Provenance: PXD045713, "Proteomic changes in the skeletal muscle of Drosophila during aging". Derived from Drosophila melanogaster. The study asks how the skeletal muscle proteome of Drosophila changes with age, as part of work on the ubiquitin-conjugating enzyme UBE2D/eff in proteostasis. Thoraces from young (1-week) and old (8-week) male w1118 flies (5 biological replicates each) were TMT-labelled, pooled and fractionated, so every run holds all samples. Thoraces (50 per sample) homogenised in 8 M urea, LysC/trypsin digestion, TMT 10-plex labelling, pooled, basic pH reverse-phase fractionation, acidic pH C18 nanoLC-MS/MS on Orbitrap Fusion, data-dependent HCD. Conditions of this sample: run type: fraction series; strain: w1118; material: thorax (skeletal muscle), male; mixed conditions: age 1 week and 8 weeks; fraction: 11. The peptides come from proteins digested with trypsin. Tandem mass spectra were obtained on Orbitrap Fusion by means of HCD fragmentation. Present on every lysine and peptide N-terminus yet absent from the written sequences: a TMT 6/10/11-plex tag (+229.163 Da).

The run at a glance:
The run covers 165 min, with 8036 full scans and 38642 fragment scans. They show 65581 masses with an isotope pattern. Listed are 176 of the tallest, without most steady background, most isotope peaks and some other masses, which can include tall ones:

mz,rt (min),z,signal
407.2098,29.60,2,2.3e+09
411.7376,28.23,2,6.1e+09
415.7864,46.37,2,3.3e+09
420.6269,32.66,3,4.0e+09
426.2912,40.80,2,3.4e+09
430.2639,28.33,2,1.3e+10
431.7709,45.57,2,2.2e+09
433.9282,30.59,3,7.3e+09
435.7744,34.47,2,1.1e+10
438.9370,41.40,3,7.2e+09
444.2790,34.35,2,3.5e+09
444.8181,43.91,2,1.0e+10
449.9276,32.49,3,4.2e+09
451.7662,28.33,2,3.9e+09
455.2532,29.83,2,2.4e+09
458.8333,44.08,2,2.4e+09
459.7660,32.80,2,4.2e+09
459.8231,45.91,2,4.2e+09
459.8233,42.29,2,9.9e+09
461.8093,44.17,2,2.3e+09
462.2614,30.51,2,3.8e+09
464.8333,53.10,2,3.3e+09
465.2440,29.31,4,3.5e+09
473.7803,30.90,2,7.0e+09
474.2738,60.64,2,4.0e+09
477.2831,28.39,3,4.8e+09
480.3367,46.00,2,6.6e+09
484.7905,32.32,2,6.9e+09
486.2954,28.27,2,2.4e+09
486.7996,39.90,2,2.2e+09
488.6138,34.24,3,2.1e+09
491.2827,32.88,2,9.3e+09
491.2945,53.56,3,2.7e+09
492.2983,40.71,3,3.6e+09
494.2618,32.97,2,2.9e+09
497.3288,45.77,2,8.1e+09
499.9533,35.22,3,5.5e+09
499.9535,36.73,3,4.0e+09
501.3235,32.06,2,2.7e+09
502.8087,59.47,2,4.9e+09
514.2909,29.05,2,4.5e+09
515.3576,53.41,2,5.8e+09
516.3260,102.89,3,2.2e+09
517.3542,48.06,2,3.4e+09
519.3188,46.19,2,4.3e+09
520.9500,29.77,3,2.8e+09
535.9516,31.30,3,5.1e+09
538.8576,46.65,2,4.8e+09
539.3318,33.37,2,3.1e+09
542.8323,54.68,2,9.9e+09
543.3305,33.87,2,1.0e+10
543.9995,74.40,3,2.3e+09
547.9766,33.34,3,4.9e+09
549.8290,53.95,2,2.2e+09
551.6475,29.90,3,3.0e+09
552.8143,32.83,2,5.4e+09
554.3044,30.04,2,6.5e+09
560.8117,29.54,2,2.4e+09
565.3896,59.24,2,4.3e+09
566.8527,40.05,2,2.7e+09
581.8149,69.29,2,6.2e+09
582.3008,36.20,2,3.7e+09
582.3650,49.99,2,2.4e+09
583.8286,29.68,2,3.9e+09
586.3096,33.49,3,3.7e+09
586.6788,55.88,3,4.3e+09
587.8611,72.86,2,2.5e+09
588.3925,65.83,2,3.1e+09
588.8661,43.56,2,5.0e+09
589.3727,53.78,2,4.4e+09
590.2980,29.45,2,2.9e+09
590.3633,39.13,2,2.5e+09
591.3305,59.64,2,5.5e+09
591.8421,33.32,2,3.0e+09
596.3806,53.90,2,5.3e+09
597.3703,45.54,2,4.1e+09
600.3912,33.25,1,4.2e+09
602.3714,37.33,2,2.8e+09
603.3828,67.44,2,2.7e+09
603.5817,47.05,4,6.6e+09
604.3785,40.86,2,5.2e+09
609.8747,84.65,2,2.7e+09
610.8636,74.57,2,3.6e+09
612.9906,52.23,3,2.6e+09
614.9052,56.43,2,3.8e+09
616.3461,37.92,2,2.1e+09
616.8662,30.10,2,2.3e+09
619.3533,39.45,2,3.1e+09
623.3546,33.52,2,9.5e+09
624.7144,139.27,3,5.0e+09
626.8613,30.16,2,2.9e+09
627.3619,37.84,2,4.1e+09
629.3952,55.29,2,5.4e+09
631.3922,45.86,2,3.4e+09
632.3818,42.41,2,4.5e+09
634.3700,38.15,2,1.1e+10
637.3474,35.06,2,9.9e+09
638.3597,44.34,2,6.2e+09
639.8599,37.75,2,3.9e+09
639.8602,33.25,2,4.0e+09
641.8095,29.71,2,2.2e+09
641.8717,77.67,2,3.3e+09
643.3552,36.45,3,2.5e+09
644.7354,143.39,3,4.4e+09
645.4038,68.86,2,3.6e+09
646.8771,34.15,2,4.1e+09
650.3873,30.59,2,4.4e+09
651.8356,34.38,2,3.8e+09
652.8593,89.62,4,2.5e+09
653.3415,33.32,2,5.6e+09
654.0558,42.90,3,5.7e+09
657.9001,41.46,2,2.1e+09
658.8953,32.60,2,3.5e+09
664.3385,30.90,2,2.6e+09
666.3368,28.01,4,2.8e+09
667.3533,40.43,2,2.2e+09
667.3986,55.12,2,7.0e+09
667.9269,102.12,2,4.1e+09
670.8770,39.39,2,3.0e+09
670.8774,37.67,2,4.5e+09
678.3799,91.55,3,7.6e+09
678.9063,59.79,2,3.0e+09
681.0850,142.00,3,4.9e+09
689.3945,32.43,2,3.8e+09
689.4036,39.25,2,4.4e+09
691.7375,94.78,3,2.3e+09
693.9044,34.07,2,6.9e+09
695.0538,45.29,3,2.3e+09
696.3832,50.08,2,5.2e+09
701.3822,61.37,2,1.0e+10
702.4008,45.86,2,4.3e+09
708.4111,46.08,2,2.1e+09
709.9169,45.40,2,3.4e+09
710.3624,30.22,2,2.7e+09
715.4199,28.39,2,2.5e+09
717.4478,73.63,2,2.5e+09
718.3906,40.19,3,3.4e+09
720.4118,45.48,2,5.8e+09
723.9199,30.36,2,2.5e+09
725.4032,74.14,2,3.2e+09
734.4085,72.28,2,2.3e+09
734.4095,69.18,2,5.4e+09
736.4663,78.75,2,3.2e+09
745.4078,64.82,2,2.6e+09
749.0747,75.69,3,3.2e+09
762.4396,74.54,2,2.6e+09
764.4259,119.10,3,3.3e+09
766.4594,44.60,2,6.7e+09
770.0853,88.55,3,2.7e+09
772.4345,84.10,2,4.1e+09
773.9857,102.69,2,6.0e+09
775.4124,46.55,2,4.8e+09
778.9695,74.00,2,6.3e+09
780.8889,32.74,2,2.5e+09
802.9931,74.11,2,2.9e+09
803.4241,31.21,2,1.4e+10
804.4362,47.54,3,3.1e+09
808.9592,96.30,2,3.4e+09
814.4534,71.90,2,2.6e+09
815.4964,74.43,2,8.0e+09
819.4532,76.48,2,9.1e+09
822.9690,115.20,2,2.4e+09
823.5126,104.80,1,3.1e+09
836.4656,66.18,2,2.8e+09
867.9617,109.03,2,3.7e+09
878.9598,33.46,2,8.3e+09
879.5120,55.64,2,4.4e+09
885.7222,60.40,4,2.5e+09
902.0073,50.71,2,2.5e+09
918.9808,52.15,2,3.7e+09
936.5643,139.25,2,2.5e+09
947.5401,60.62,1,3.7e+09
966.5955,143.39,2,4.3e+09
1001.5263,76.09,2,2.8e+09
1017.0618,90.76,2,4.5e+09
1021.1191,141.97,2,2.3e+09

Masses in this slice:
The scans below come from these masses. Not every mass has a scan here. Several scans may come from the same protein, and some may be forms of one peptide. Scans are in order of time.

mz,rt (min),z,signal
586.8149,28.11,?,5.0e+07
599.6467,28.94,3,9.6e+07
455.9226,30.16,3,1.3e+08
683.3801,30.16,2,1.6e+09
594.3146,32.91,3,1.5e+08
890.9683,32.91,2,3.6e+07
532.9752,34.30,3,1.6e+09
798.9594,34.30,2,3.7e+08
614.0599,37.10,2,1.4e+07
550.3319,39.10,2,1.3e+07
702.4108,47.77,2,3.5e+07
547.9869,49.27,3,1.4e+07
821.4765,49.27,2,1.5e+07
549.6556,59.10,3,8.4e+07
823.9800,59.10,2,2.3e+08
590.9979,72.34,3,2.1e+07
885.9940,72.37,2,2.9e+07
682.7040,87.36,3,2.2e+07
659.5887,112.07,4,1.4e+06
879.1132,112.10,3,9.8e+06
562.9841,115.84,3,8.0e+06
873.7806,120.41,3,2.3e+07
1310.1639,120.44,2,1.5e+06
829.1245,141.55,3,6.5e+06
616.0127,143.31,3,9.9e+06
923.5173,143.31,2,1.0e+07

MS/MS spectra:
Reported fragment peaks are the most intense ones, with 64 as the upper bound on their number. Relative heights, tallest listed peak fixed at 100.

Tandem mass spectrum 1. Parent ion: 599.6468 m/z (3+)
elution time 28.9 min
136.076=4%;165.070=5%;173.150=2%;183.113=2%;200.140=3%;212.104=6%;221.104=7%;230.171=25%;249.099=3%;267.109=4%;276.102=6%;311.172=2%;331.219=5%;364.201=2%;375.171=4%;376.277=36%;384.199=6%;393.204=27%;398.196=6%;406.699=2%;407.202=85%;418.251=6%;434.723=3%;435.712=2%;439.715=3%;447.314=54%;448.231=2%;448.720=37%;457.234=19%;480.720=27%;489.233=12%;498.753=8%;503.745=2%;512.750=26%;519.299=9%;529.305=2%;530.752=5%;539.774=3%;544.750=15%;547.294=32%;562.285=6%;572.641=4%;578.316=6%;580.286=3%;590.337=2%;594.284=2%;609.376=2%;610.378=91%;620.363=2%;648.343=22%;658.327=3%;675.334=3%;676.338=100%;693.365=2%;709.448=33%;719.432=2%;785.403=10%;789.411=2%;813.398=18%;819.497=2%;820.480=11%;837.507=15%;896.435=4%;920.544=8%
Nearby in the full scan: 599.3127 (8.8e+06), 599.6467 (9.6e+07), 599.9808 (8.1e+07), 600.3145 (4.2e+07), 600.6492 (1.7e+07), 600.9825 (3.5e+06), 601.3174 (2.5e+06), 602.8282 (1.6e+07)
Marked peaks: 376.277 = y1 | 447.314 = y2 | 610.378 = y3 | 709.448 = y4 | 837.507 = y5 | 331.219 = b1 | 418.251 = b2 | 547.294 = b3 | 676.338 = b4 | 813.398 = b5 | 407.202 = b5^2 | 480.720 = b6^2 | 544.750 = b7^2 | 594.284 = b8^2 | 820.480 = y5-NH3 | 920.544 = y6-CH4SO | 658.327 = b4-H2O | 398.196 = b5-H2O^2 | 896.435 = b6-CH4SO | 519.299 = a3 | 648.343 = a4 | 785.403 = a5 | 578.316 = precursor-CH4SO^3 | 249.099 = int. EH-H2O | 267.109 = int. EH | 276.102 = int. M(ox)Q | 375.171 = int. M(ox)QV | 136.076 = imm Y | 230.171 = whole tag
Sequence: TSEEHM(ox)QVYAK (very high, 99%)
Source protein: Vinculin (Vinc, O46037)

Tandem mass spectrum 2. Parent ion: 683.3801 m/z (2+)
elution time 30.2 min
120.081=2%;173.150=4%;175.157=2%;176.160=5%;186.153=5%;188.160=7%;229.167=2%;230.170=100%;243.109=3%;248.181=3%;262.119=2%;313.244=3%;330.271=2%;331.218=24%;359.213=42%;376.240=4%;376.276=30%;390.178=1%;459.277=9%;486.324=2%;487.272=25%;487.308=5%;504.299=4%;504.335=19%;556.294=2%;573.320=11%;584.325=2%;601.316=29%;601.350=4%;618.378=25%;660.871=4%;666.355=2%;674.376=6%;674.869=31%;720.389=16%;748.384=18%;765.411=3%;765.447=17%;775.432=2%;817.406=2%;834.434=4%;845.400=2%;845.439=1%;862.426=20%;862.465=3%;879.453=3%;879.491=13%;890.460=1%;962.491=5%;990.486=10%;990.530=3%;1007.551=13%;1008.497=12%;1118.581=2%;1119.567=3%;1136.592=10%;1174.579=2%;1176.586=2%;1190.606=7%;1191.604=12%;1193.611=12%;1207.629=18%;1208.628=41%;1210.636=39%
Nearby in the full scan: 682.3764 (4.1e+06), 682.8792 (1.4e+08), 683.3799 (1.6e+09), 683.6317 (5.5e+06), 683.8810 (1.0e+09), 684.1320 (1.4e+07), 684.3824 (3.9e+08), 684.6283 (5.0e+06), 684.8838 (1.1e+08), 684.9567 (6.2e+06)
Marked peaks: 376.276 = y1 | 504.335 = y2 | 618.378 = y3 | 765.447 = y4 | 879.491 = y5 | 1007.551 = y6 | 359.213 = b1 | 487.272 = b2 | 601.316 = b3 | 748.384 = b4 | 862.426 = b5 | 990.486 = b6 | 486.324 = y2-H2O | 487.308 = y2-NH3 | 601.350 = y3-NH3 | 862.465 = y5-NH3 | 990.530 = y6-NH3 | 845.400 = b5-NH3 | 331.218 = a1 | 459.277 = a2 | 573.320 = a3 | 720.389 = a4 | 834.434 = a5 | 962.491 = a6 | 674.376 = precursor-H2O^2 | 674.869 = precursor-NH3^2 | 243.109 = int. QN | 262.119 = int. NF | 390.178 = int. QNF | 120.081 = imm F | 230.170 = whole tag
Sequence: EQNFNQK (very high, 99%)
Source protein: Vinculin (Vinc, O46037)

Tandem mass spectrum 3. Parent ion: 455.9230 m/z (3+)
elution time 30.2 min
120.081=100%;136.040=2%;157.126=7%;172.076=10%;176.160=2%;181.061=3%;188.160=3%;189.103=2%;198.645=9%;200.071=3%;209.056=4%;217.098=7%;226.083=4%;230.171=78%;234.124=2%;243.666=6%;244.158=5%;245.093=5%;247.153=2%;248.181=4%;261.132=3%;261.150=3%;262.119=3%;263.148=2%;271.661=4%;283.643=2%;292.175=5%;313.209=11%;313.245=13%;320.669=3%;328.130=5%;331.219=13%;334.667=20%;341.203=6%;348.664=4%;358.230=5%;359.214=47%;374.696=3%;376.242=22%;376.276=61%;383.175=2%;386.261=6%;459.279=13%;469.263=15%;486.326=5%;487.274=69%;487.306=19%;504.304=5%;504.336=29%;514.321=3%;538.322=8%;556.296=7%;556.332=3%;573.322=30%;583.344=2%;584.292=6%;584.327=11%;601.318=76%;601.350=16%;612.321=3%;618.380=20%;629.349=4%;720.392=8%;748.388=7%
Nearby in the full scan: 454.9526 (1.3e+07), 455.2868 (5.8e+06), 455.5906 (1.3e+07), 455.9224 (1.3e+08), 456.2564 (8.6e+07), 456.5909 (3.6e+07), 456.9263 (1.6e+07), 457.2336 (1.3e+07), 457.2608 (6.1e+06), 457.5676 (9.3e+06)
The same neutral mass as scan 2, at another charge and at about the same time. The peaks in common include that scan's b1, b2, b3, b4, y1, y2 and y3.
Marked peaks: 376.276 = y1 | 504.336 = y2 | 618.380 = y3 | 359.214 = b1 | 487.274 = b2 | 601.318 = b3 | 748.388 = b4 | 486.326 = y2-H2O | 487.306 = y2-NH3 | 244.158 = y2-NH3^2 | 601.350 = y3-NH3 | 469.263 = b2-H2O | 584.292 = b3-NH3 | 331.219 = a1 | 459.279 = a2 | 573.322 = a3 | 720.392 = a4 | 234.124 = int. NF-CO | 262.119 = int. NF | 120.081 = imm F | 230.171 = whole tag
Sequence: EQNFNQK (very high, 99%)
Source protein: Vinculin (Vinc, O46037)

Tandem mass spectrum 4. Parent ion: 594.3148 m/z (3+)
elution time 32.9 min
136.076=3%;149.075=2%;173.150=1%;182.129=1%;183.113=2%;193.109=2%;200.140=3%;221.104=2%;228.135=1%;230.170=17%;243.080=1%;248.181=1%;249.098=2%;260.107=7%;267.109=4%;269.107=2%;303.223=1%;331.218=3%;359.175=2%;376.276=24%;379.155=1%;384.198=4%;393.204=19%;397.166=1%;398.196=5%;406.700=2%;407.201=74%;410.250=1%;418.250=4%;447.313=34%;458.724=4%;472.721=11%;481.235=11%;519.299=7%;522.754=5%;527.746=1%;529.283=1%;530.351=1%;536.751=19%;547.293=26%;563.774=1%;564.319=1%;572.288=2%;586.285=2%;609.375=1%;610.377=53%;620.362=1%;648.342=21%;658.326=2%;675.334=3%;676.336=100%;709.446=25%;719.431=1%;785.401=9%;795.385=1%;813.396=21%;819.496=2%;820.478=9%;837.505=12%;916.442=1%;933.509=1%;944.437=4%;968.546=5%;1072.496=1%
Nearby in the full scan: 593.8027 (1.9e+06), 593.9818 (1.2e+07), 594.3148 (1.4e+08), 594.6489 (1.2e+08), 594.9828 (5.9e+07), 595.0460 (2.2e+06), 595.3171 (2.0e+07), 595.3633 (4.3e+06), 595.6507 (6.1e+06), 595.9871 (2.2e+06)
Compared with scan 1, the neutral mass is about 16.00 Da lighter. The peaks in common include scan 1's b4, b5, b5^2, y1, y2, y3, y4 and y5. Shifted by that mass, divided by the ion's charge: that scan's b6^2 to 472.721, b7^2 to 536.751, b8^2 to 586.285.
Marked peaks: 376.276 = y1 | 447.313 = y2 | 610.377 = y3 | 709.446 = y4 | 837.505 = y5 | 968.546 = y6 | 331.218 = b1 | 418.250 = b2 | 547.293 = b3 | 676.336 = b4 | 813.396 = b5 | 407.201 = b5^2 | 944.437 = b6 | 472.721 = b6^2 | 1072.496 = b7 | 536.751 = b7^2 | 586.285 = b8^2 | 820.478 = y5-NH3 | 529.283 = b3-H2O | 658.326 = b4-H2O | 795.385 = b5-H2O | 398.196 = b5-H2O^2 | 527.746 = b7-H2O^2 | 303.223 = a1 | 519.299 = a3 | 648.342 = a4 | 785.401 = a5 | 916.442 = a6 | 200.140 = int. QV-CO | 228.135 = int. QV | 249.098 = int. EH-H2O | 260.107 = int. MQ | 267.109 = int. EH | 269.107 = int. HM | 359.175 = int. MQV | 397.166 = int. HMQ | 136.076 = imm Y | 230.170 = whole tag
Sequence: TSEEHMQVYAK (very high, 99%)
Source protein: Vinculin (Vinc, O46037)

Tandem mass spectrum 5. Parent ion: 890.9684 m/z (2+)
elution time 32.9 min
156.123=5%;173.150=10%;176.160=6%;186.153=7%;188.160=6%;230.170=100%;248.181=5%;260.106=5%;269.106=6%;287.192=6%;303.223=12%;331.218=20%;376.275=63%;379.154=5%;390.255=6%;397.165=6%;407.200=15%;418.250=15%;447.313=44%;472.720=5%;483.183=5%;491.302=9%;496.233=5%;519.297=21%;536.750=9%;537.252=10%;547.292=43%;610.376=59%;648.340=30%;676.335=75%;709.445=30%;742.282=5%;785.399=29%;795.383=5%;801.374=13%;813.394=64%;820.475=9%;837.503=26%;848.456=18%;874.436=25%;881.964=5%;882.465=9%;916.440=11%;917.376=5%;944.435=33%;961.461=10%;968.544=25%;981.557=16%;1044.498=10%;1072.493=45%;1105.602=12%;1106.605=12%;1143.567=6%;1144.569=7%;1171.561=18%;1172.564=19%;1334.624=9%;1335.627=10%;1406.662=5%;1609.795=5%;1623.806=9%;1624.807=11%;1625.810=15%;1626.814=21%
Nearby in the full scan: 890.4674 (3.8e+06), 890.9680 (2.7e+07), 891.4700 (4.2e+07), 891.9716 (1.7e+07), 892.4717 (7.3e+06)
Same neutral mass as scan 4, in a different charge state and at about the same time. Recurring here: that scan's b7, b7^2, y1, y2, y3, y4, y5 and y6.
Marked peaks: 376.275 = y1 | 447.313 = y2 | 610.376 = y3 | 709.445 = y4 | 837.503 = y5 | 968.544 = y6 | 1105.602 = y7 | 331.218 = b1 | 418.250 = b2 | 547.292 = b3 | 676.335 = b4 | 813.394 = b5 | 407.200 = b5^2 | 944.435 = b6 | 472.720 = b6^2 | 1072.493 = b7 | 536.750 = b7^2 | 1171.561 = b8 | 1334.624 = b9 | 820.475 = y5-NH3 | 795.383 = b5-H2O | 303.223 = a1 | 390.255 = a2 | 519.297 = a3 | 648.340 = a4 | 785.399 = a5 | 916.440 = a6 | 1044.498 = a7 | 1143.567 = a8 | 881.964 = precursor-H2O^2 | 260.106 = int. MQ | 269.106 = int. HM | 397.165 = int. HMQ | 483.183 = int. SEEH | 496.233 = int. HMQV | 230.170 = whole tag | 537.252 = b7^2+i | 882.465 = precursor-H2O^2+i | 1106.605 = y7+i | 1144.569 = a8+i | 1172.564 = b8+i | 1335.627 = b9+i
Sequence: TSEEHMQVYAK (very high, 99%)
Source protein: Vinculin (Vinc, O46037)

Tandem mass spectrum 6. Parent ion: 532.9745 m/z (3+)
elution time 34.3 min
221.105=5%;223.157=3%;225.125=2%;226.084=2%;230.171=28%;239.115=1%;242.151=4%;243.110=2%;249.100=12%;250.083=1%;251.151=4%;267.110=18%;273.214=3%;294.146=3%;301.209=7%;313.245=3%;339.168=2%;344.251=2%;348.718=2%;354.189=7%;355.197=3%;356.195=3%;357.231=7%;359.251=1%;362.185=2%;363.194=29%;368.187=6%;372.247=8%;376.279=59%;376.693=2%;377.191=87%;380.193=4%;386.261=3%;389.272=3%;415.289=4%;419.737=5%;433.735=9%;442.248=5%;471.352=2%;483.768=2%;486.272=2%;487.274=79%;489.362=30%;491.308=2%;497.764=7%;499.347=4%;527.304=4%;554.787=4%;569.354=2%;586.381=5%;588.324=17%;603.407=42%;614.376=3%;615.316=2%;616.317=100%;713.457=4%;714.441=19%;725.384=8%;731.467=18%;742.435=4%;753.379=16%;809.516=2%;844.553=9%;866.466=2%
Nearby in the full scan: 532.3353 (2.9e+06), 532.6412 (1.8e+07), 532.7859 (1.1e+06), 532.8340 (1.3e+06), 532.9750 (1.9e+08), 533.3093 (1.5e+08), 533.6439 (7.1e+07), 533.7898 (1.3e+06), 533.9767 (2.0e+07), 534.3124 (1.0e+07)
Marked peaks: 376.279 = y1 | 489.362 = y2 | 603.407 = y3 | 731.467 = y4 | 844.553 = y5 | 491.308 = y6^2 | 301.209 = b1 | 372.247 = b2 | 487.274 = b3 | 616.317 = b4 | 753.379 = b5 | 377.191 = b5^2 | 866.466 = b6 | 433.735 = b6^2 | 497.764 = b7^2 | 554.787 = b8^2 | 359.251 = y1-NH3 | 471.352 = y2-H2O | 586.381 = y3-NH3 | 713.457 = y4-H2O | 714.441 = y4-NH3 | 368.187 = b5-H2O^2 | 273.214 = a1 | 344.251 = a2 | 588.324 = a4 | 725.384 = a5 | 527.304 = precursor-NH3^3 | 223.157 = int. HL-CO | 239.115 = int. EH-CO | 242.151 = int. LQ | 243.110 = int. QN | 249.100 = int. EH-H2O | 251.151 = int. HL | 267.110 = int. EH | 356.195 = int. LQN | 362.185 = int. EHL-H2O | 380.193 = int. EHL | 230.171 = whole tag
Sequence: AADEHLQNLK (very high, 99%)
Source protein: Vinculin (Vinc, O46037)

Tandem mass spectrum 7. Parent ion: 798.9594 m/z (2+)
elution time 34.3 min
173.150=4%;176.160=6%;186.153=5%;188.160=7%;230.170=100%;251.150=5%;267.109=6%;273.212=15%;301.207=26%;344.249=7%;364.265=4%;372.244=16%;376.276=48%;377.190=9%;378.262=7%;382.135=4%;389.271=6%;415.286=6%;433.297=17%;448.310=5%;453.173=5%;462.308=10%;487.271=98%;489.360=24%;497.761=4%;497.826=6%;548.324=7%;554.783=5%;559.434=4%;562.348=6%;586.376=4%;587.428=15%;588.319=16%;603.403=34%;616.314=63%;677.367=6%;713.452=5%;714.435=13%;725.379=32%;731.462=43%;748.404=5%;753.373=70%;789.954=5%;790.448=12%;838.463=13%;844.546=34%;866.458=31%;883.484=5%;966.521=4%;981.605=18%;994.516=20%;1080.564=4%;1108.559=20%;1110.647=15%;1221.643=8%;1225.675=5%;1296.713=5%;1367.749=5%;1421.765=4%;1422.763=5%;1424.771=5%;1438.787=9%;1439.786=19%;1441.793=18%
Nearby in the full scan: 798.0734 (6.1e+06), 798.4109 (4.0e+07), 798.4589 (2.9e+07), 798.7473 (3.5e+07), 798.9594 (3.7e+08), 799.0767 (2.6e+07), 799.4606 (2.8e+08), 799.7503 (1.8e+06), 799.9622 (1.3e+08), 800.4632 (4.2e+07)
The same neutral mass as scan 6, in a different charge state and at about the same time. The peaks in common include that scan's b6, b7^2, b8^2, y1, y2, y3, y4 and y5.
Marked peaks: 376.276 = y1 | 489.360 = y2 | 603.403 = y3 | 731.462 = y4 | 844.546 = y5 | 981.605 = y6 | 1110.647 = y7 | 1225.675 = y8 | 1296.713 = y9 | 301.207 = b1 | 372.244 = b2 | 487.271 = b3 | 616.314 = b4 | 753.373 = b5 | 377.190 = b5^2 | 866.458 = b6 | 994.516 = b7 | 497.761 = b7^2 | 1108.559 = b8 | 554.783 = b8^2 | 1221.643 = b9 | 586.376 = y3-NH3 | 713.452 = y4-H2O | 714.435 = y4-NH3 | 273.212 = a1 | 344.249 = a2 | 588.319 = a4 | 725.379 = a5 | 838.463 = a6 | 966.521 = a7 | 1080.564 = a8 | 789.954 = precursor-H2O^2 | 790.448 = precursor-NH3^2 | 251.150 = int. HL | 267.109 = int. EH | 382.135 = int. DEH | 453.173 = int. ADEH | 230.170 = whole tag
Sequence: AADEHLQNLK (very high, 99%)
Source protein: Vinculin (Vinc, O46037)

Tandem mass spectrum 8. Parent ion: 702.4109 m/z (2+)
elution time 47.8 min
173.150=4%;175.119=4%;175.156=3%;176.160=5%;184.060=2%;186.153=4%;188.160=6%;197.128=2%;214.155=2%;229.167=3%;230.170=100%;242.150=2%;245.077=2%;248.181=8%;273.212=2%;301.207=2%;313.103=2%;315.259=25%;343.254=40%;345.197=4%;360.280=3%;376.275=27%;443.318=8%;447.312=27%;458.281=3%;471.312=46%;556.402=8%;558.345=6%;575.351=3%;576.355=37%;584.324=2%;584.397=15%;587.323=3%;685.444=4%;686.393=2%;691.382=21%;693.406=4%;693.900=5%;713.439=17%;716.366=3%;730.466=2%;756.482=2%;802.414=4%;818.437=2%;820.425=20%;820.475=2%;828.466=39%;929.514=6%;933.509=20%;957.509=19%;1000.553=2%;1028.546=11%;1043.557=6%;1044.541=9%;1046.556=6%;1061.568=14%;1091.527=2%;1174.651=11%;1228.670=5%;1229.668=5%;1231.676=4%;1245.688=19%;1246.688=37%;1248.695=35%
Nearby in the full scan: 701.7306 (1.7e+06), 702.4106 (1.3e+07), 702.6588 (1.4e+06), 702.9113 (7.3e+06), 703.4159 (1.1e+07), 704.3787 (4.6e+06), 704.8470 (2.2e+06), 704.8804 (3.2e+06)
Marked peaks: 376.275 = y1 | 447.312 = y2 | 576.355 = y3 | 691.382 = y4 | 820.425 = y5 | 933.509 = y6 | 1061.568 = y7 | 343.254 = b1 | 471.312 = b2 | 584.397 = b3 | 713.439 = b4 | 828.466 = b5 | 957.509 = b6 | 1028.546 = b7 | 558.345 = y3-H2O | 802.414 = y5-H2O | 1043.557 = y7-H2O | 1044.541 = y7-NH3 | 315.259 = a1 | 443.318 = a2 | 556.402 = a3 | 685.444 = a4 | 929.514 = a6 | 1000.553 = a7 | 693.406 = precursor-H2O^2 | 693.900 = precursor-NH3^2 | 214.155 = int. QL-CO | 242.150 = int. QL | 245.077 = int. ED | 230.170 = whole tag
Sequence: LQLEDEAK (very high, 99%)
Source protein: COMM domain-containing protein 10 homolog Vlet (Vlet, Q9VYV9)

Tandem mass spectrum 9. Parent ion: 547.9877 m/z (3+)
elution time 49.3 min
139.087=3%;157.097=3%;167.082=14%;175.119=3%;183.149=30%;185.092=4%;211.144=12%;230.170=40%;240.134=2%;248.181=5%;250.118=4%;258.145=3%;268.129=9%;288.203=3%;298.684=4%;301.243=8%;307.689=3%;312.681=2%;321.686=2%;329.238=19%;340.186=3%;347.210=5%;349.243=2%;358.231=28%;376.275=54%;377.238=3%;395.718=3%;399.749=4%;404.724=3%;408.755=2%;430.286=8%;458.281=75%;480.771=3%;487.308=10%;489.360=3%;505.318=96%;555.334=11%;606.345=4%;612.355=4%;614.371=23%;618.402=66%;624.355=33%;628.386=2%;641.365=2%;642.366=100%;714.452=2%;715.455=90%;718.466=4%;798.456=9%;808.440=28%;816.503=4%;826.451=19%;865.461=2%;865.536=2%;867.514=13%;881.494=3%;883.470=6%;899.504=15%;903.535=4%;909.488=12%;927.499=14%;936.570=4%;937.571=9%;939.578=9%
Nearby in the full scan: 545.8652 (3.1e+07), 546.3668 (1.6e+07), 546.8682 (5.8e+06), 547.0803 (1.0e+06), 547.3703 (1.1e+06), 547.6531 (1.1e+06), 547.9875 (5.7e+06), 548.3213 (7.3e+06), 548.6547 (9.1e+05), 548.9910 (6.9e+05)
Marked peaks: 376.275 = y1 | 505.318 = y2 | 618.402 = y3 | 715.455 = y4 | 358.231 = y4^2 | 816.503 = y5 | 408.755 = y5^2 | 903.535 = y6 | 329.238 = b1 | 458.281 = b2 | 555.334 = b3 | 642.366 = b4 | 826.451 = b6 | 927.499 = b7 | 487.308 = y2-H2O | 399.749 = y5-H2O^2 | 624.355 = b4-H2O | 808.440 = b6-H2O | 909.488 = b7-H2O | 301.243 = a1 | 430.286 = a2 | 614.371 = a4 | 798.456 = a6 | 899.504 = a7 | 157.097 = int. PS-CO | 167.082 = int. PS-H2O | 183.149 = int. PL-CO | 185.092 = int. PS | 211.144 = int. PL | 340.186 = int. PLE | 230.170 = whole tag
Sequence: VEPSPSTPLEK (very high, 99%)
Source protein: Signal recognition particle subunit SRP72 (Srp72, Q5BHY9)

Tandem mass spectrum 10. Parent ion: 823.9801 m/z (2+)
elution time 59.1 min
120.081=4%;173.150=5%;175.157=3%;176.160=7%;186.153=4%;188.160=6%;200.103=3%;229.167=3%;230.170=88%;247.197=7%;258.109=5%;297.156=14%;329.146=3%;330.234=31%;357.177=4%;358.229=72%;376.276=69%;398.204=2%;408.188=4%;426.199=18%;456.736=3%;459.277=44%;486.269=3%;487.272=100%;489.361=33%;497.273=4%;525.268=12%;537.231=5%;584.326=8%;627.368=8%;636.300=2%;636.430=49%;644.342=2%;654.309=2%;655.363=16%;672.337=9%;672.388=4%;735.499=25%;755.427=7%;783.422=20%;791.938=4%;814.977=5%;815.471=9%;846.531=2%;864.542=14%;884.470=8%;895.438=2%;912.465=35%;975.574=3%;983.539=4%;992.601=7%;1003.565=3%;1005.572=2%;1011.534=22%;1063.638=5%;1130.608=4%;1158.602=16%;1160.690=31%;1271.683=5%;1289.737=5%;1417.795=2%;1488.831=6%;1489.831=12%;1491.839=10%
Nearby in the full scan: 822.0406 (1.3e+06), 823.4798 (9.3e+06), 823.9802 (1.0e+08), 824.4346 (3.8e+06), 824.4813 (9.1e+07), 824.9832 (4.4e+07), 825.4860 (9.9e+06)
Marked peaks: 376.276 = y1 | 489.361 = y2 | 636.430 = y3 | 735.499 = y4 | 864.542 = y5 | 992.601 = y6 | 1063.638 = y7 | 1160.690 = y8 | 1289.737 = y9 | 358.229 = b1 | 487.272 = b2 | 584.326 = b3 | 655.363 = b4 | 783.422 = b5 | 912.465 = b6 | 1011.534 = b7 | 1158.602 = b8 | 1271.683 = b9 | 846.531 = y5-H2O | 975.574 = y6-NH3 | 895.438 = b6-NH3 | 330.234 = a1 | 459.277 = a2 | 627.368 = a4 | 755.427 = a5 | 884.470 = a6 | 983.539 = a7 | 1130.608 = a8 | 814.977 = precursor-H2O^2 | 815.471 = precursor-NH3^2 | 200.103 = int. AQ | 258.109 = int. QE | 297.156 = int. PAQ | 329.146 = int. AQE | 357.177 = int. QEV | 426.199 = int. EPAQ | 525.268 = int. PAQEV | 672.337 = int. PAQEVF | 120.081 = imm F | 230.170 = whole tag
Sequence: QEPAQEVFIK (very high, 99%)
Source protein: Uncharacterized protein DmX (Rbcn-3A, Q24593)

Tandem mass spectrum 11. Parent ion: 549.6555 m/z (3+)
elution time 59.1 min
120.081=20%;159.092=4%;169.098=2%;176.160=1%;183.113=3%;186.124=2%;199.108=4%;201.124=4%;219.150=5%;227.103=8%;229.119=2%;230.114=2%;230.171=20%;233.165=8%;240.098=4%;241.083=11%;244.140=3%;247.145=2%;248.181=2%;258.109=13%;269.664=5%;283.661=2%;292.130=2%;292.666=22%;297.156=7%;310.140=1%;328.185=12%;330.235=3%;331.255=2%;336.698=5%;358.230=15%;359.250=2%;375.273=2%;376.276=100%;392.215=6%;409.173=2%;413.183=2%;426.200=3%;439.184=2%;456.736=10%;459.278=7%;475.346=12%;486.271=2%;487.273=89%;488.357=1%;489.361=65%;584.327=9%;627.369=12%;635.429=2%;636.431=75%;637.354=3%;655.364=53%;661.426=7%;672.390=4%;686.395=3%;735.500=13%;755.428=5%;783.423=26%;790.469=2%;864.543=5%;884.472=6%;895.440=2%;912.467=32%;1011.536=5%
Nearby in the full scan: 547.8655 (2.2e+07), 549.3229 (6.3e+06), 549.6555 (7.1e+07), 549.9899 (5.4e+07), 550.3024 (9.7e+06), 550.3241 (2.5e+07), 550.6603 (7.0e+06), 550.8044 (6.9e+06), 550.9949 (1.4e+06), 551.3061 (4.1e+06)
The same neutral mass as scan 10, at another charge and at about the same time. Shared peaks include scan 10's b5, b6, b7, y1, y2, y3, y4 and y5.
Marked peaks: 376.276 = y1 | 489.361 = y2 | 636.431 = y3 | 735.500 = y4 | 864.543 = y5 | 358.230 = b1 | 487.273 = b2 | 584.327 = b3 | 655.364 = b4 | 783.423 = b5 | 912.467 = b6 | 1011.536 = b7 | 359.250 = y1-NH3 | 637.354 = b4-H2O | 895.440 = b6-NH3 | 330.235 = a1 | 459.278 = a2 | 627.369 = a4 | 755.428 = a5 | 884.472 = a6 | 169.098 = int. PA | 199.108 = int. EP-CO | 201.124 = int. EV-CO | 219.150 = int. VF-CO | 227.103 = int. EP | 229.119 = int. EV | 230.114 = int. QE-CO | 240.098 = int. QE-H2O | 247.145 = int. VF | 258.109 = int. QE | 297.156 = int. PAQ | 426.200 = int. EPAQ | 120.081 = imm F | 230.171 = whole tag
Sequence: QEPAQEVFIK (very high, 99%)
Source protein: Uncharacterized protein DmX (Rbcn-3A, Q24593)

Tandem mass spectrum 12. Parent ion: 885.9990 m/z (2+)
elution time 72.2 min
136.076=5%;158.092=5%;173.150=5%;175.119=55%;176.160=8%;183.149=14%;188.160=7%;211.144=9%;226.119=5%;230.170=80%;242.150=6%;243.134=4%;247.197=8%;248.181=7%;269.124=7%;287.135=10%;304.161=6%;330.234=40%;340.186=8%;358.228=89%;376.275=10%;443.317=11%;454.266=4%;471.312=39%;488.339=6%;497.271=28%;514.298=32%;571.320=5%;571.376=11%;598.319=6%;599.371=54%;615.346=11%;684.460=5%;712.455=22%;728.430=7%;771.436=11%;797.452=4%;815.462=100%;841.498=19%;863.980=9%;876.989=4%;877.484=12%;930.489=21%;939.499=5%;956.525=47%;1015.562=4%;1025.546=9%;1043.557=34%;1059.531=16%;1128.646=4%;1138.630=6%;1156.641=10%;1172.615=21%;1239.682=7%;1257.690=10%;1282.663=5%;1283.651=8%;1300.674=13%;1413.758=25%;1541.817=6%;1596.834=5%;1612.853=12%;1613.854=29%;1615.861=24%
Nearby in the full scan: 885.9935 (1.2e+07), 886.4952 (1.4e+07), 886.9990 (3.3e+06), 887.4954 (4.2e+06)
Marked peaks: 175.119 = y1 | 304.161 = y2 | 514.298 = y4 | 615.346 = y5 | 728.430 = y6 | 815.462 = y7 | 930.489 = y8 | 1059.531 = y9 | 1172.615 = y10 | 1300.674 = y11 | 1413.758 = y12 | 358.228 = b1 | 471.312 = b2 | 599.371 = b3 | 712.455 = b4 | 841.498 = b5 | 956.525 = b6 | 1043.557 = b7 | 1156.641 = b8 | 1257.690 = b9 | 158.092 = y1-NH3 | 287.135 = y2-NH3 | 497.271 = y4-NH3 | 598.319 = y5-NH3 | 797.452 = y7-H2O | 1282.663 = y11-H2O | 1283.651 = y11-NH3 | 939.499 = b6-NH3 | 1025.546 = b7-H2O | 1138.630 = b8-H2O | 1239.682 = b9-H2O | 330.234 = a1 | 443.317 = a2 | 571.376 = a3 | 684.460 = a4 | 1015.562 = a7 | 1128.646 = a8 | 876.989 = precursor-H2O^2 | 877.484 = precursor-NH3^2 | 183.149 = int. PI-CO | 211.144 = int. PI | 242.150 = int. LQ | 243.134 = int. LE | 340.186 = int. PIE | 230.170 = whole tag
Sequence: QLQLEDSITPIER (high, 90%)
Source protein: Uncharacterized protein DmX (Rbcn-3A, Q24593)

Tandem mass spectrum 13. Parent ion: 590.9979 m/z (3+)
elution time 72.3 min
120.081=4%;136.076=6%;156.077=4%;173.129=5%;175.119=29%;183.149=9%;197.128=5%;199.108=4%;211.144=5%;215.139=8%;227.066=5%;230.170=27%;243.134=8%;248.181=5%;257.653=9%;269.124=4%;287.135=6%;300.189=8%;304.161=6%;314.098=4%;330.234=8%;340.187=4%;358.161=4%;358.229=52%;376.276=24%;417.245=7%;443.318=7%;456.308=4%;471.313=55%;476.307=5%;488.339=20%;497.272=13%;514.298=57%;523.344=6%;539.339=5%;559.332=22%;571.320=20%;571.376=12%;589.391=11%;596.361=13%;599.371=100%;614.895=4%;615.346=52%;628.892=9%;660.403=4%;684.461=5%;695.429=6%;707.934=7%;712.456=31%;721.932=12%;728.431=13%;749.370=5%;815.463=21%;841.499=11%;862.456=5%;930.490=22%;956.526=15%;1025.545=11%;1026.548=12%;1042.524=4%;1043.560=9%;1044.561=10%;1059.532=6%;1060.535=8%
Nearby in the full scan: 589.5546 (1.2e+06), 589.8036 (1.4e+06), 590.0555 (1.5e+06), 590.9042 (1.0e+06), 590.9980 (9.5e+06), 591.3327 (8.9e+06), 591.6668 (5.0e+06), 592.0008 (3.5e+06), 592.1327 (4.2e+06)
The same neutral mass as scan 12, at another charge and at about the same time. Shared peaks include that scan's y1, y2, y4, y5, y6, y7, y8 and y9.
Marked peaks: 175.119 = y1 | 304.161 = y2 | 417.245 = y3 | 514.298 = y4 | 257.653 = y4^2 | 615.346 = y5 | 728.431 = y6 | 815.463 = y7 | 930.490 = y8 | 1059.532 = y9 | 358.229 = b1 | 471.313 = b2 | 599.371 = b3 | 712.456 = b4 | 841.499 = b5 | 956.526 = b6 | 1043.560 = b7 | 287.135 = y2-NH3 | 497.272 = y4-NH3 | 695.429 = b4-NH3 | 1025.545 = b7-H2O | 330.234 = a1 | 443.318 = a2 | 571.376 = a3 | 684.461 = a4 | 183.149 = int. PI-CO | 197.128 = int. IT-H2O | 199.108 = int. TP | 211.144 = int. PI | 215.139 = int. IT | 243.134 = int. LE | 340.187 = int. PIE | 358.161 = int. LED | 230.170 = whole tag | 1026.548 = b7-H2O+i | 1044.561 = b7+i | 1060.535 = y9+i
Sequence: QLQLEDSITPIER (very high, 99%)
Source protein: Uncharacterized protein DmX (Rbcn-3A, Q24593)

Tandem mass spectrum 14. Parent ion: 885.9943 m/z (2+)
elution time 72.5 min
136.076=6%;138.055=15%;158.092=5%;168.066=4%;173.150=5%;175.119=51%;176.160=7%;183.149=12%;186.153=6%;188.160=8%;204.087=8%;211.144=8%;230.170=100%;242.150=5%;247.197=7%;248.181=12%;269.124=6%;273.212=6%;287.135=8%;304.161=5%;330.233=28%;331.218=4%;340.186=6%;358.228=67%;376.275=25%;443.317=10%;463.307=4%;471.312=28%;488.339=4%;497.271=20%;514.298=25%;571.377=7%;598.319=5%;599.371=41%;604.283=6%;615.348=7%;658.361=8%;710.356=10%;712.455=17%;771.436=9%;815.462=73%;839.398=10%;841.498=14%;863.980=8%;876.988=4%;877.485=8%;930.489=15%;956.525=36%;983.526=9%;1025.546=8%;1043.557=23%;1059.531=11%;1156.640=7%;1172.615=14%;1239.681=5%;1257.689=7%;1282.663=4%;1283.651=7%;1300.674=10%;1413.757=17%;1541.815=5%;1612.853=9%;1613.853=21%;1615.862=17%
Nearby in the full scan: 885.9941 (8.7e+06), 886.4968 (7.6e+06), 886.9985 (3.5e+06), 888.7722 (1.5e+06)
Same neutral mass as scan 13, at another charge and at about the same time. The peaks in common include that scan's b7, y1, y2, y4, y5, y7, y8 and y9.
Marked peaks: 175.119 = y1 | 304.161 = y2 | 514.298 = y4 | 615.348 = y5 | 815.462 = y7 | 930.489 = y8 | 1059.531 = y9 | 1172.615 = y10 | 1300.674 = y11 | 1413.757 = y12 | 358.228 = b1 | 471.312 = b2 | 599.371 = b3 | 712.455 = b4 | 841.498 = b5 | 956.525 = b6 | 1043.557 = b7 | 1156.640 = b8 | 1257.689 = b9 | 158.092 = y1-NH3 | 287.135 = y2-NH3 | 497.271 = y4-NH3 | 598.319 = y5-NH3 | 1282.663 = y11-H2O | 1283.651 = y11-NH3 | 1025.546 = b7-H2O | 1239.681 = b9-H2O | 330.233 = a1 | 443.317 = a2 | 571.377 = a3 | 876.988 = precursor-H2O^2 | 877.485 = precursor-NH3^2 | 183.149 = int. PI-CO | 211.144 = int. PI | 242.150 = int. LQ | 340.186 = int. PIE | 230.170 = whole tag
Sequence: QLQLEDSITPIER (very high, 99%)
Source protein: Uncharacterized protein DmX (Rbcn-3A, Q24593)

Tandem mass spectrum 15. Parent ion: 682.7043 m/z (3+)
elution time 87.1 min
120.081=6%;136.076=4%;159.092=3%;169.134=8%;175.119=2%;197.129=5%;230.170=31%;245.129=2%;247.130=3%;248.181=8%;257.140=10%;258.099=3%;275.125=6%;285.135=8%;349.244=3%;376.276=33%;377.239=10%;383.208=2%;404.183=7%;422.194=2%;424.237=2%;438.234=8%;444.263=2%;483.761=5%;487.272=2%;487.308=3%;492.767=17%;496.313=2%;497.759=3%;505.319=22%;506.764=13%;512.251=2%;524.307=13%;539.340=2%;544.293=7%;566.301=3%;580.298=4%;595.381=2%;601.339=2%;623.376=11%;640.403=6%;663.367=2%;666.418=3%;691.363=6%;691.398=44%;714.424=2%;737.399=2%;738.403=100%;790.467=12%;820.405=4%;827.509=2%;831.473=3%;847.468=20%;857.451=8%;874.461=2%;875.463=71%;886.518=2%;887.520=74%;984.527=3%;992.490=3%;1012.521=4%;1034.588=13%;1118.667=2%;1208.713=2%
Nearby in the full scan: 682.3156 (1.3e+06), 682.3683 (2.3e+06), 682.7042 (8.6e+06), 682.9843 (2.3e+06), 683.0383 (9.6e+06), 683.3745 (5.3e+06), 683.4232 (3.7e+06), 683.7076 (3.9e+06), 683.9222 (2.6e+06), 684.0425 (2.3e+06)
Marked peaks: 376.276 = y1 | 505.319 = y2 | 691.398 = y3 | 790.467 = y4 | 887.520 = y5 | 444.263 = y5^2 | 1034.588 = y6 | 377.239 = b1 | 524.307 = b2 | 623.376 = b3 | 738.403 = b4 | 875.463 = b5 | 438.234 = b5^2 | 1012.521 = b6 | 506.764 = b6^2 | 580.298 = b7^2 | 487.308 = y2-H2O | 857.451 = b5-H2O | 497.759 = b6-H2O^2 | 349.244 = a1 | 496.313 = a2 | 595.381 = a3 | 847.468 = a5 | 984.527 = a6 | 169.134 = int. PV-CO | 197.129 = int. PV | 245.129 = int. FP | 247.130 = int. HH-CO | 257.140 = int. HF-CO | 275.125 = int. HH | 285.135 = int. HF | 383.208 = int. PVW | 422.194 = int. HHF | 512.251 = int. PVWE | 120.081 = imm F | 159.092 = imm W | 230.170 = whole tag
Sequence: FFVDHHFPVWEK (very high, 99%)
Source protein: Epoxide hydrolase (Jheh3, A0A023SGM0)

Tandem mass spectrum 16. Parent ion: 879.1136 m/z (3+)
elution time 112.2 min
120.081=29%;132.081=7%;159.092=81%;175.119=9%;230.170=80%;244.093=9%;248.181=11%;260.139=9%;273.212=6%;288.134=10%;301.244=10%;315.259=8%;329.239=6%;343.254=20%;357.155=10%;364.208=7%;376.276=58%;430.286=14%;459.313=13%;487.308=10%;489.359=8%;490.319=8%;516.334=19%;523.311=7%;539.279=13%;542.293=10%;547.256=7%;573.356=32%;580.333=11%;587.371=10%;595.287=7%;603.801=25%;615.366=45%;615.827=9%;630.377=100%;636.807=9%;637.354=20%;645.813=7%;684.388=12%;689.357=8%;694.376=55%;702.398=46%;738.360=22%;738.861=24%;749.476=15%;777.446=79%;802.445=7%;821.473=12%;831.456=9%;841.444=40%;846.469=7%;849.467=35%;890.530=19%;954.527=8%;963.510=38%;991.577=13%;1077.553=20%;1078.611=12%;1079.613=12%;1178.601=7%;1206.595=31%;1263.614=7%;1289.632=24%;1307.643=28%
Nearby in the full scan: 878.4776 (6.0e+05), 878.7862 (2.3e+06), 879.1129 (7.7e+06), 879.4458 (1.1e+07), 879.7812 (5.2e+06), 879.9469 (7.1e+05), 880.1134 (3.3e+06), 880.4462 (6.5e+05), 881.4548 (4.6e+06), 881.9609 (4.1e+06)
Marked peaks: 376.276 = y1 | 523.311 = y2 | 580.333 = y3 | 637.354 = y4 | 694.376 = y5 | 841.444 = y6 | 954.527 = y7 | 343.254 = b1 | 430.286 = b2 | 487.308 = b3 | 615.366 = b4 | 702.398 = b5 | 849.467 = b6 | 963.510 = b7 | 1077.553 = b8 | 1206.595 = b9 | 1307.643 = b10 | 516.334 = y3-CH4SO | 573.356 = y4-CH4SO | 630.377 = y5-CH4SO | 777.446 = y6-CH4SO | 890.530 = y7-CH4SO | 991.577 = y8-CH4SO | 1078.611 = y9-CH4SO | 684.388 = b5-H2O | 831.456 = b6-H2O | 1289.632 = b10-H2O | 315.259 = a1 | 459.313 = a3 | 587.371 = a4 | 821.473 = a6 | 1178.601 = a9 | 244.093 = int. NE | 260.139 = int. TW-CO | 288.134 = int. TW | 120.081 = imm F | 159.092 = imm W | 230.170 = whole tag | 1079.613 = y9-CH4SO+i
Sequence: LSGQSFNNETWSTLFGGGM(ox)K (very high, 99%)
Source protein: Uncharacterized protein DmX (Rbcn-3A, Q24593)

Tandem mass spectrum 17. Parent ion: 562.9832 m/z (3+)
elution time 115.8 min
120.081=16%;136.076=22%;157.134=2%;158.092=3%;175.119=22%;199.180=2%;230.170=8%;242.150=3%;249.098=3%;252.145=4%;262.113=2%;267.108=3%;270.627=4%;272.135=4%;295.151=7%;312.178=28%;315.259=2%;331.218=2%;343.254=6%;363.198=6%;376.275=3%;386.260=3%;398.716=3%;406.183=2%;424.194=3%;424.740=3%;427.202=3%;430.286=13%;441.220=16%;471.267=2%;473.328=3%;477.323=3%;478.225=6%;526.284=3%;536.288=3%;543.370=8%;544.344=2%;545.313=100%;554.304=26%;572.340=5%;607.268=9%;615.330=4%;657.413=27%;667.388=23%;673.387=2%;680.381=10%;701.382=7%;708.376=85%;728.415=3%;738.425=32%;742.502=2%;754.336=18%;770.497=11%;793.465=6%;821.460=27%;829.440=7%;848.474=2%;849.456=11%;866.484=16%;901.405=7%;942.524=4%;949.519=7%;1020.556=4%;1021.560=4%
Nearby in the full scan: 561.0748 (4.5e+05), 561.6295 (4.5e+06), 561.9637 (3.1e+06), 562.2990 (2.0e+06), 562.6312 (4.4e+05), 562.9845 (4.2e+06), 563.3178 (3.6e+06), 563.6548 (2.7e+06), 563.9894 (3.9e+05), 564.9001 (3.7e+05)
Marked peaks: 175.119 = y1 | 312.178 = y2 | 441.220 = y3 | 554.304 = y4 | 667.388 = y5 | 738.425 = y6 | 866.484 = y7 | 343.254 = b1 | 430.286 = b2 | 545.313 = b3 | 708.376 = b4 | 821.460 = b5 | 949.519 = b6 | 1020.556 = b7 | 158.092 = y1-NH3 | 295.151 = y2-NH3 | 424.194 = y3-NH3 | 536.288 = y4-H2O | 848.474 = y7-H2O | 849.456 = y7-NH3 | 424.740 = y7-H2O^2 | 315.259 = a1 | 680.381 = a4 | 793.465 = a5 | 242.150 = int. LQ | 249.098 = int. EH-H2O | 267.108 = int. EH | 136.076 = imm Y | 230.170 = whole tag | 1021.560 = b7+i
Sequence: LSDYLQALIEHR (very high, 99%)
Source protein: Uncharacterized protein, isoform G (CG14261, A0A0B4LHR8)

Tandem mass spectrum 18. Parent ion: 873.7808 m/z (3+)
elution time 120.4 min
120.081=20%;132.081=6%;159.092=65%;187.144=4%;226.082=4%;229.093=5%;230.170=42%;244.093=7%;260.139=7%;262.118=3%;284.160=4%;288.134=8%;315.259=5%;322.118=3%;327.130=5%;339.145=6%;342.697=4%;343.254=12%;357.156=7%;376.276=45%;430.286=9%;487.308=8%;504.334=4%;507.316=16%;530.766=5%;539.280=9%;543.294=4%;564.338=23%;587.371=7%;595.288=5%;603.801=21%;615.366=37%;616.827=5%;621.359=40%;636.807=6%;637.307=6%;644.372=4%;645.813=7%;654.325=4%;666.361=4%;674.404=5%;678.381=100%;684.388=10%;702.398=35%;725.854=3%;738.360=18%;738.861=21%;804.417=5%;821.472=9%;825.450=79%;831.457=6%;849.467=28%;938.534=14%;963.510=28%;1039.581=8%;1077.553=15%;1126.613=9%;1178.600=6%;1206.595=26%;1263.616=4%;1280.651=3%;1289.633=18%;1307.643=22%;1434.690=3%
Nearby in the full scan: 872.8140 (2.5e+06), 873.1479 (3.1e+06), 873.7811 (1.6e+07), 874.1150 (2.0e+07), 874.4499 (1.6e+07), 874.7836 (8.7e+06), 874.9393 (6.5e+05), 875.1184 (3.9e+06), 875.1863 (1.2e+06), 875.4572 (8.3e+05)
Compared with scan 16, the neutral mass is about 16.00 Da lighter. Shared peaks include scan 16's b4, b5, b6, b7, b8, b9, b10 and y1. Shifted by that mass: that scan's y2 to 507.316, y3 to 564.338, y4 to 621.359, y5 to 678.381, y6 to 825.450.
Marked peaks: 376.276 = y1 | 507.316 = y2 | 564.338 = y3 | 621.359 = y4 | 678.381 = y5 | 825.450 = y6 | 938.534 = y7 | 1039.581 = y8 | 1126.613 = y9 | 343.254 = b1 | 430.286 = b2 | 487.308 = b3 | 615.366 = b4 | 702.398 = b5 | 849.467 = b6 | 963.510 = b7 | 1077.553 = b8 | 1206.595 = b9 | 1307.643 = b10 | 684.388 = b5-H2O | 831.457 = b6-H2O | 1289.633 = b10-H2O | 315.259 = a1 | 587.371 = a4 | 674.404 = a5 | 821.472 = a6 | 1178.600 = a9 | 226.082 = int. NE-H2O | 229.093 = int. NN | 244.093 = int. NE | 260.139 = int. TW-CO | 262.118 = int. FN | 288.134 = int. TW | 120.081 = imm F | 159.092 = imm W | 230.170 = whole tag
Sequence: LSGQSFNNETWSTLFGGGMK (very high, 99%)
Source protein: Uncharacterized protein DmX (Rbcn-3A, Q24593)

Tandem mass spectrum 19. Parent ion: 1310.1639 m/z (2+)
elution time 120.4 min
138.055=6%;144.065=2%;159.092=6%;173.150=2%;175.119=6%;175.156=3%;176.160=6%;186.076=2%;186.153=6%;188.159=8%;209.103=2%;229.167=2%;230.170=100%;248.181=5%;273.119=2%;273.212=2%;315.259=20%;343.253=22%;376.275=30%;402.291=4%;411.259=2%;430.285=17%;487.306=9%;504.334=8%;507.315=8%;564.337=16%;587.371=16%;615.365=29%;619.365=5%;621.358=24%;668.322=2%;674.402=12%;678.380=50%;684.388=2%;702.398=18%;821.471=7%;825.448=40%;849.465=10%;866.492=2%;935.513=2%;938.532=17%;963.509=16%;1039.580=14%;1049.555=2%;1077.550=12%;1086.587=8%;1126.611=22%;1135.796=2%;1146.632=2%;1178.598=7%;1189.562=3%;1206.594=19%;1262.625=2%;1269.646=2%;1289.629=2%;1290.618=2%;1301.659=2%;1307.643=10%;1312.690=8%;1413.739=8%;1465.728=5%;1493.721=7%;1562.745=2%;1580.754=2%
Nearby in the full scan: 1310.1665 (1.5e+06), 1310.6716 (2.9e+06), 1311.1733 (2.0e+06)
The same neutral mass as scan 18, at another charge and at about the same time. Recurring here: that scan's y2, y3, y4, y5, y6, y7, y8 and y9.
Marked peaks: 376.275 = y1 | 507.315 = y2 | 564.337 = y3 | 621.358 = y4 | 678.380 = y5 | 825.448 = y6 | 938.532 = y7 | 1039.580 = y8 | 1126.611 = y9 | 1312.690 = y10 | 1413.739 = y11 | 343.253 = b1 | 430.285 = b2 | 487.306 = b3 | 615.365 = b4 | 702.398 = b5 | 849.465 = b6 | 963.509 = b7 | 1077.550 = b8 | 1206.594 = b9 | 1307.643 = b10 | 1493.721 = b11 | 1580.754 = b12 | 684.388 = b5-H2O | 1189.562 = b9-NH3 | 1289.629 = b10-H2O | 1290.618 = b10-NH3 | 1562.745 = b12-H2O | 315.259 = a1 | 402.291 = a2 | 587.371 = a4 | 674.402 = a5 | 821.471 = a6 | 935.513 = a7 | 1049.555 = a8 | 1178.598 = a9 | 1465.728 = a11 | 1301.659 = precursor-NH3^2 | 273.119 = int. SGQ | 159.092 = imm W | 230.170 = whole tag
Sequence: LSGQSFNNETWSTLFGGGMK (very high, 99%)
Source protein: Uncharacterized protein DmX (Rbcn-3A, Q24593)

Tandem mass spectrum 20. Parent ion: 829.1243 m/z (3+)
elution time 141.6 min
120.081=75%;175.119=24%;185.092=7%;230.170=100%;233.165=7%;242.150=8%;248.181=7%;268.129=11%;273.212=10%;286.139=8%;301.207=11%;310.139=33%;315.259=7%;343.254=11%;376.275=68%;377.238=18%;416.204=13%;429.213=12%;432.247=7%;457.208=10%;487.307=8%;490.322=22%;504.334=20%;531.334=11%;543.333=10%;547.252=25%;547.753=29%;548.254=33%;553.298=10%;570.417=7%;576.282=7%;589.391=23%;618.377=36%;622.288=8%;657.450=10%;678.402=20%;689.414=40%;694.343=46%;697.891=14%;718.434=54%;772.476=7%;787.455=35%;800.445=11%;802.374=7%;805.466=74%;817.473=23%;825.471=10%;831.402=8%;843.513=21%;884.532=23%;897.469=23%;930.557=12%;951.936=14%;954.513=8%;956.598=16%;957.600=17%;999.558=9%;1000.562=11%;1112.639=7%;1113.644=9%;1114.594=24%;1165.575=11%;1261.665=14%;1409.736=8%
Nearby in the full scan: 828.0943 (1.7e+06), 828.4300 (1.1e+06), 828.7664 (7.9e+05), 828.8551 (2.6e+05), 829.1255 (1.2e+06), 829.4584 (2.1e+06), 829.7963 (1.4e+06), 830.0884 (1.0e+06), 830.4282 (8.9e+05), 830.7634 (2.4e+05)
Marked peaks: 376.275 = y1 | 504.334 = y2 | 618.377 = y3 | 689.414 = y4 | 817.473 = y5 | 930.557 = y6 | 377.238 = b1 | 490.322 = b2 | 589.391 = b3 | 718.434 = b4 | 805.466 = b5 | 1114.594 = b8 | 1261.665 = b9 | 487.307 = y2-NH3 | 800.445 = y5-NH3 | 787.455 = b5-H2O | 185.092 = int. SP | 242.150 = int. LQ | 310.139 = int. PPD | 457.208 = int. PPDF | 120.081 = imm F | 230.170 = whole tag
Sequence: FLVESPPDFFFLQANQK (very high, 99%)
Source protein: Uncharacterized protein (Dmel\CG14907, Q9VER7)

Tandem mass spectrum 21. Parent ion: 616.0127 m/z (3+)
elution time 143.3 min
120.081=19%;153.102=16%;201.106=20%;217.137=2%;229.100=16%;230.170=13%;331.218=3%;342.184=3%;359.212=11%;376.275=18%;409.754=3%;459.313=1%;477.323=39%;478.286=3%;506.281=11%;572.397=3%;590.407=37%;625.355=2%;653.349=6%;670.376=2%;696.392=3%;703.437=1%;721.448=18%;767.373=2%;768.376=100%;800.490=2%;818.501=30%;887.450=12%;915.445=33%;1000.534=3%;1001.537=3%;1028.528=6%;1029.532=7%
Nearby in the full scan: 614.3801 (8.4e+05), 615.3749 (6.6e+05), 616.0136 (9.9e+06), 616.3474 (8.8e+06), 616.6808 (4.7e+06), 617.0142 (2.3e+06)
Marked peaks: 376.275 = y1 | 477.323 = y2 | 590.407 = y3 | 721.448 = y4 | 818.501 = y5 | 409.754 = y5^2 | 359.212 = b1 | 506.281 = b2 | 653.349 = b3 | 768.376 = b4 | 915.445 = b5 | 1028.528 = b6 | 459.313 = y2-H2O | 572.397 = y3-H2O | 703.437 = y4-H2O | 800.490 = y5-H2O | 331.218 = a1 | 478.286 = a2 | 625.355 = a3 | 887.450 = a5 | 1000.534 = a6 | 201.106 = int. PM-CO | 229.100 = int. PM | 342.184 = int. IPM | 120.081 = imm F | 230.170 = whole tag | 1001.537 = a6+i | 1029.532 = b6+i
Sequence: EFFDFIPMLTK (very high, 99%)
Source protein: Epoxide hydrolase (Jheh3, A0A023SGM0)

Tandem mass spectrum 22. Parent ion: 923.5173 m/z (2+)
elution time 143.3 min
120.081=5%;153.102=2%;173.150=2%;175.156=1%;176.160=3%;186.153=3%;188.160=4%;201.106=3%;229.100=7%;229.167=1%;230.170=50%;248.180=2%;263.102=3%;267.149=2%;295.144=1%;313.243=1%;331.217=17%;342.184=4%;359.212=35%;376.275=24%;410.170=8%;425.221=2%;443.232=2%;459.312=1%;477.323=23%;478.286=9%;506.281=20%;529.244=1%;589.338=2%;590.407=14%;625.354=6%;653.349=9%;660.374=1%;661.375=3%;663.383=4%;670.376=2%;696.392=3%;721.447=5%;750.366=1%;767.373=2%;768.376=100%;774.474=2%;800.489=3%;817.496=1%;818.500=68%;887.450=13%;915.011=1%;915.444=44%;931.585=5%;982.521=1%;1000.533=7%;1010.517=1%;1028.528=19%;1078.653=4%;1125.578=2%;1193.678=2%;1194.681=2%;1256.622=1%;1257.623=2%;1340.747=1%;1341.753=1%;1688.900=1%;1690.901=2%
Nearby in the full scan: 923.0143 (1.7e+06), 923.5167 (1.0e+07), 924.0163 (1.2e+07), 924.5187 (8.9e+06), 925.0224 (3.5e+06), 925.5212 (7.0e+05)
The same neutral mass as scan 21, at another charge and at about the same time. Recurring here: scan 21's b4, b5, b6, y1, y2, y3, y4 and y5.
Marked peaks: 376.275 = y1 | 477.323 = y2 | 590.407 = y3 | 721.447 = y4 | 818.500 = y5 | 931.585 = y6 | 1078.653 = y7 | 1193.678 = y8 | 1340.747 = y9 | 359.212 = b1 | 506.281 = b2 | 653.349 = b3 | 768.376 = b4 | 915.444 = b5 | 1028.528 = b6 | 1125.578 = b7 | 1256.622 = b8 | 459.312 = y2-H2O | 800.489 = y5-H2O | 750.366 = b4-H2O | 1010.517 = b6-H2O | 331.217 = a1 | 478.286 = a2 | 625.354 = a3 | 887.450 = a5 | 1000.533 = a6 | 201.106 = int. PM-CO | 229.100 = int. PM | 263.102 = int. FD | 267.149 = int. FF-CO | 295.144 = int. FF | 342.184 = int. IPM | 410.170 = int. FFD | 443.232 = int. PMLT | 120.081 = imm F | 230.170 = whole tag | 1194.681 = y8+i | 1257.623 = b8+i | 1341.753 = y9+i
Sequence: EFFDFIPMLTK (very high, 99%)
Source protein: Epoxide hydrolase (Jheh3, A0A023SGM0)

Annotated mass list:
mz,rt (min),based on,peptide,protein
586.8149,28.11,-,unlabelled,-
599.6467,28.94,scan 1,TSEEHM(ox)QVYAK,Vinc
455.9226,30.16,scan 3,EQNFNQK,Vinc
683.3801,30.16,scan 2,EQNFNQK,Vinc
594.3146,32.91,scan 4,TSEEHMQVYAK,Vinc
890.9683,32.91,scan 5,TSEEHMQVYAK,Vinc
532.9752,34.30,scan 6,AADEHLQNLK,Vinc
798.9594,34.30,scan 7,AADEHLQNLK,Vinc
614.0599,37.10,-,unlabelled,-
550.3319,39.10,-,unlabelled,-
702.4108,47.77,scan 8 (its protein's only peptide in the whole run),LQLEDEAK,Vlet (rests on one peptide)
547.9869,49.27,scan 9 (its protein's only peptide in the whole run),VEPSPSTPLEK,Srp72 (rests on one peptide)
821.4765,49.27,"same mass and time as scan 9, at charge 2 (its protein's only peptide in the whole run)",VEPSPSTPLEK,Srp72 (rests on one peptide)
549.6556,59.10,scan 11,QEPAQEVFIK,Rbcn-3A
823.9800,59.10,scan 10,QEPAQEVFIK,Rbcn-3A
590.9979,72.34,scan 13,QLQLEDSITPIER,Rbcn-3A
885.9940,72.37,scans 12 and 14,QLQLEDSITPIER,Rbcn-3A
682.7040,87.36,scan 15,FFVDHHFPVWEK,Jheh3
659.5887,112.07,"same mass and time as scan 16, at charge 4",LSGQSFNNETWSTLFGGGM(ox)K,Rbcn-3A
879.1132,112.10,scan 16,LSGQSFNNETWSTLFGGGM(ox)K,Rbcn-3A
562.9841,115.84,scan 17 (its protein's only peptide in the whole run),LSDYLQALIEHR,"Uncharacterized protein, isoform G (A0A0B4LHR8) (rests on one peptide)"
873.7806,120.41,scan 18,LSGQSFNNETWSTLFGGGMK,Rbcn-3A
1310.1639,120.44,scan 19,LSGQSFNNETWSTLFGGGMK,Rbcn-3A
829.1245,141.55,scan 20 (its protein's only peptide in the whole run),FLVESPPDFFFLQANQK,Uncharacterized protein (Q9VER7) (rests on one peptide)
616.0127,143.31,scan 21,EFFDFIPMLTK,Jheh3
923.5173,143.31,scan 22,EFFDFIPMLTK,Jheh3

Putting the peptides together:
- Scans 1, 2, 3, 4, 5, 6 and 7: 3 peptides of Vinculin (Vinc, O46037). These scans cover residues 508-514, 576-585 and 611-621 of its 961 residues.
- Scans 10, 11, 12, 13, 14, 16, 18 and 19: 3 peptides of Uncharacterized protein DmX (Rbcn-3A, Q24593). These scans cover residues 2213-2225, 2716-2735 and 2997-3006 of its 3429 residues.
- Scans 15, 21 and 22: 2 peptides of Epoxide hydrolase (Jheh3, A0A023SGM0). These scans cover residues 169-179 and 287-298 of its 468 residues.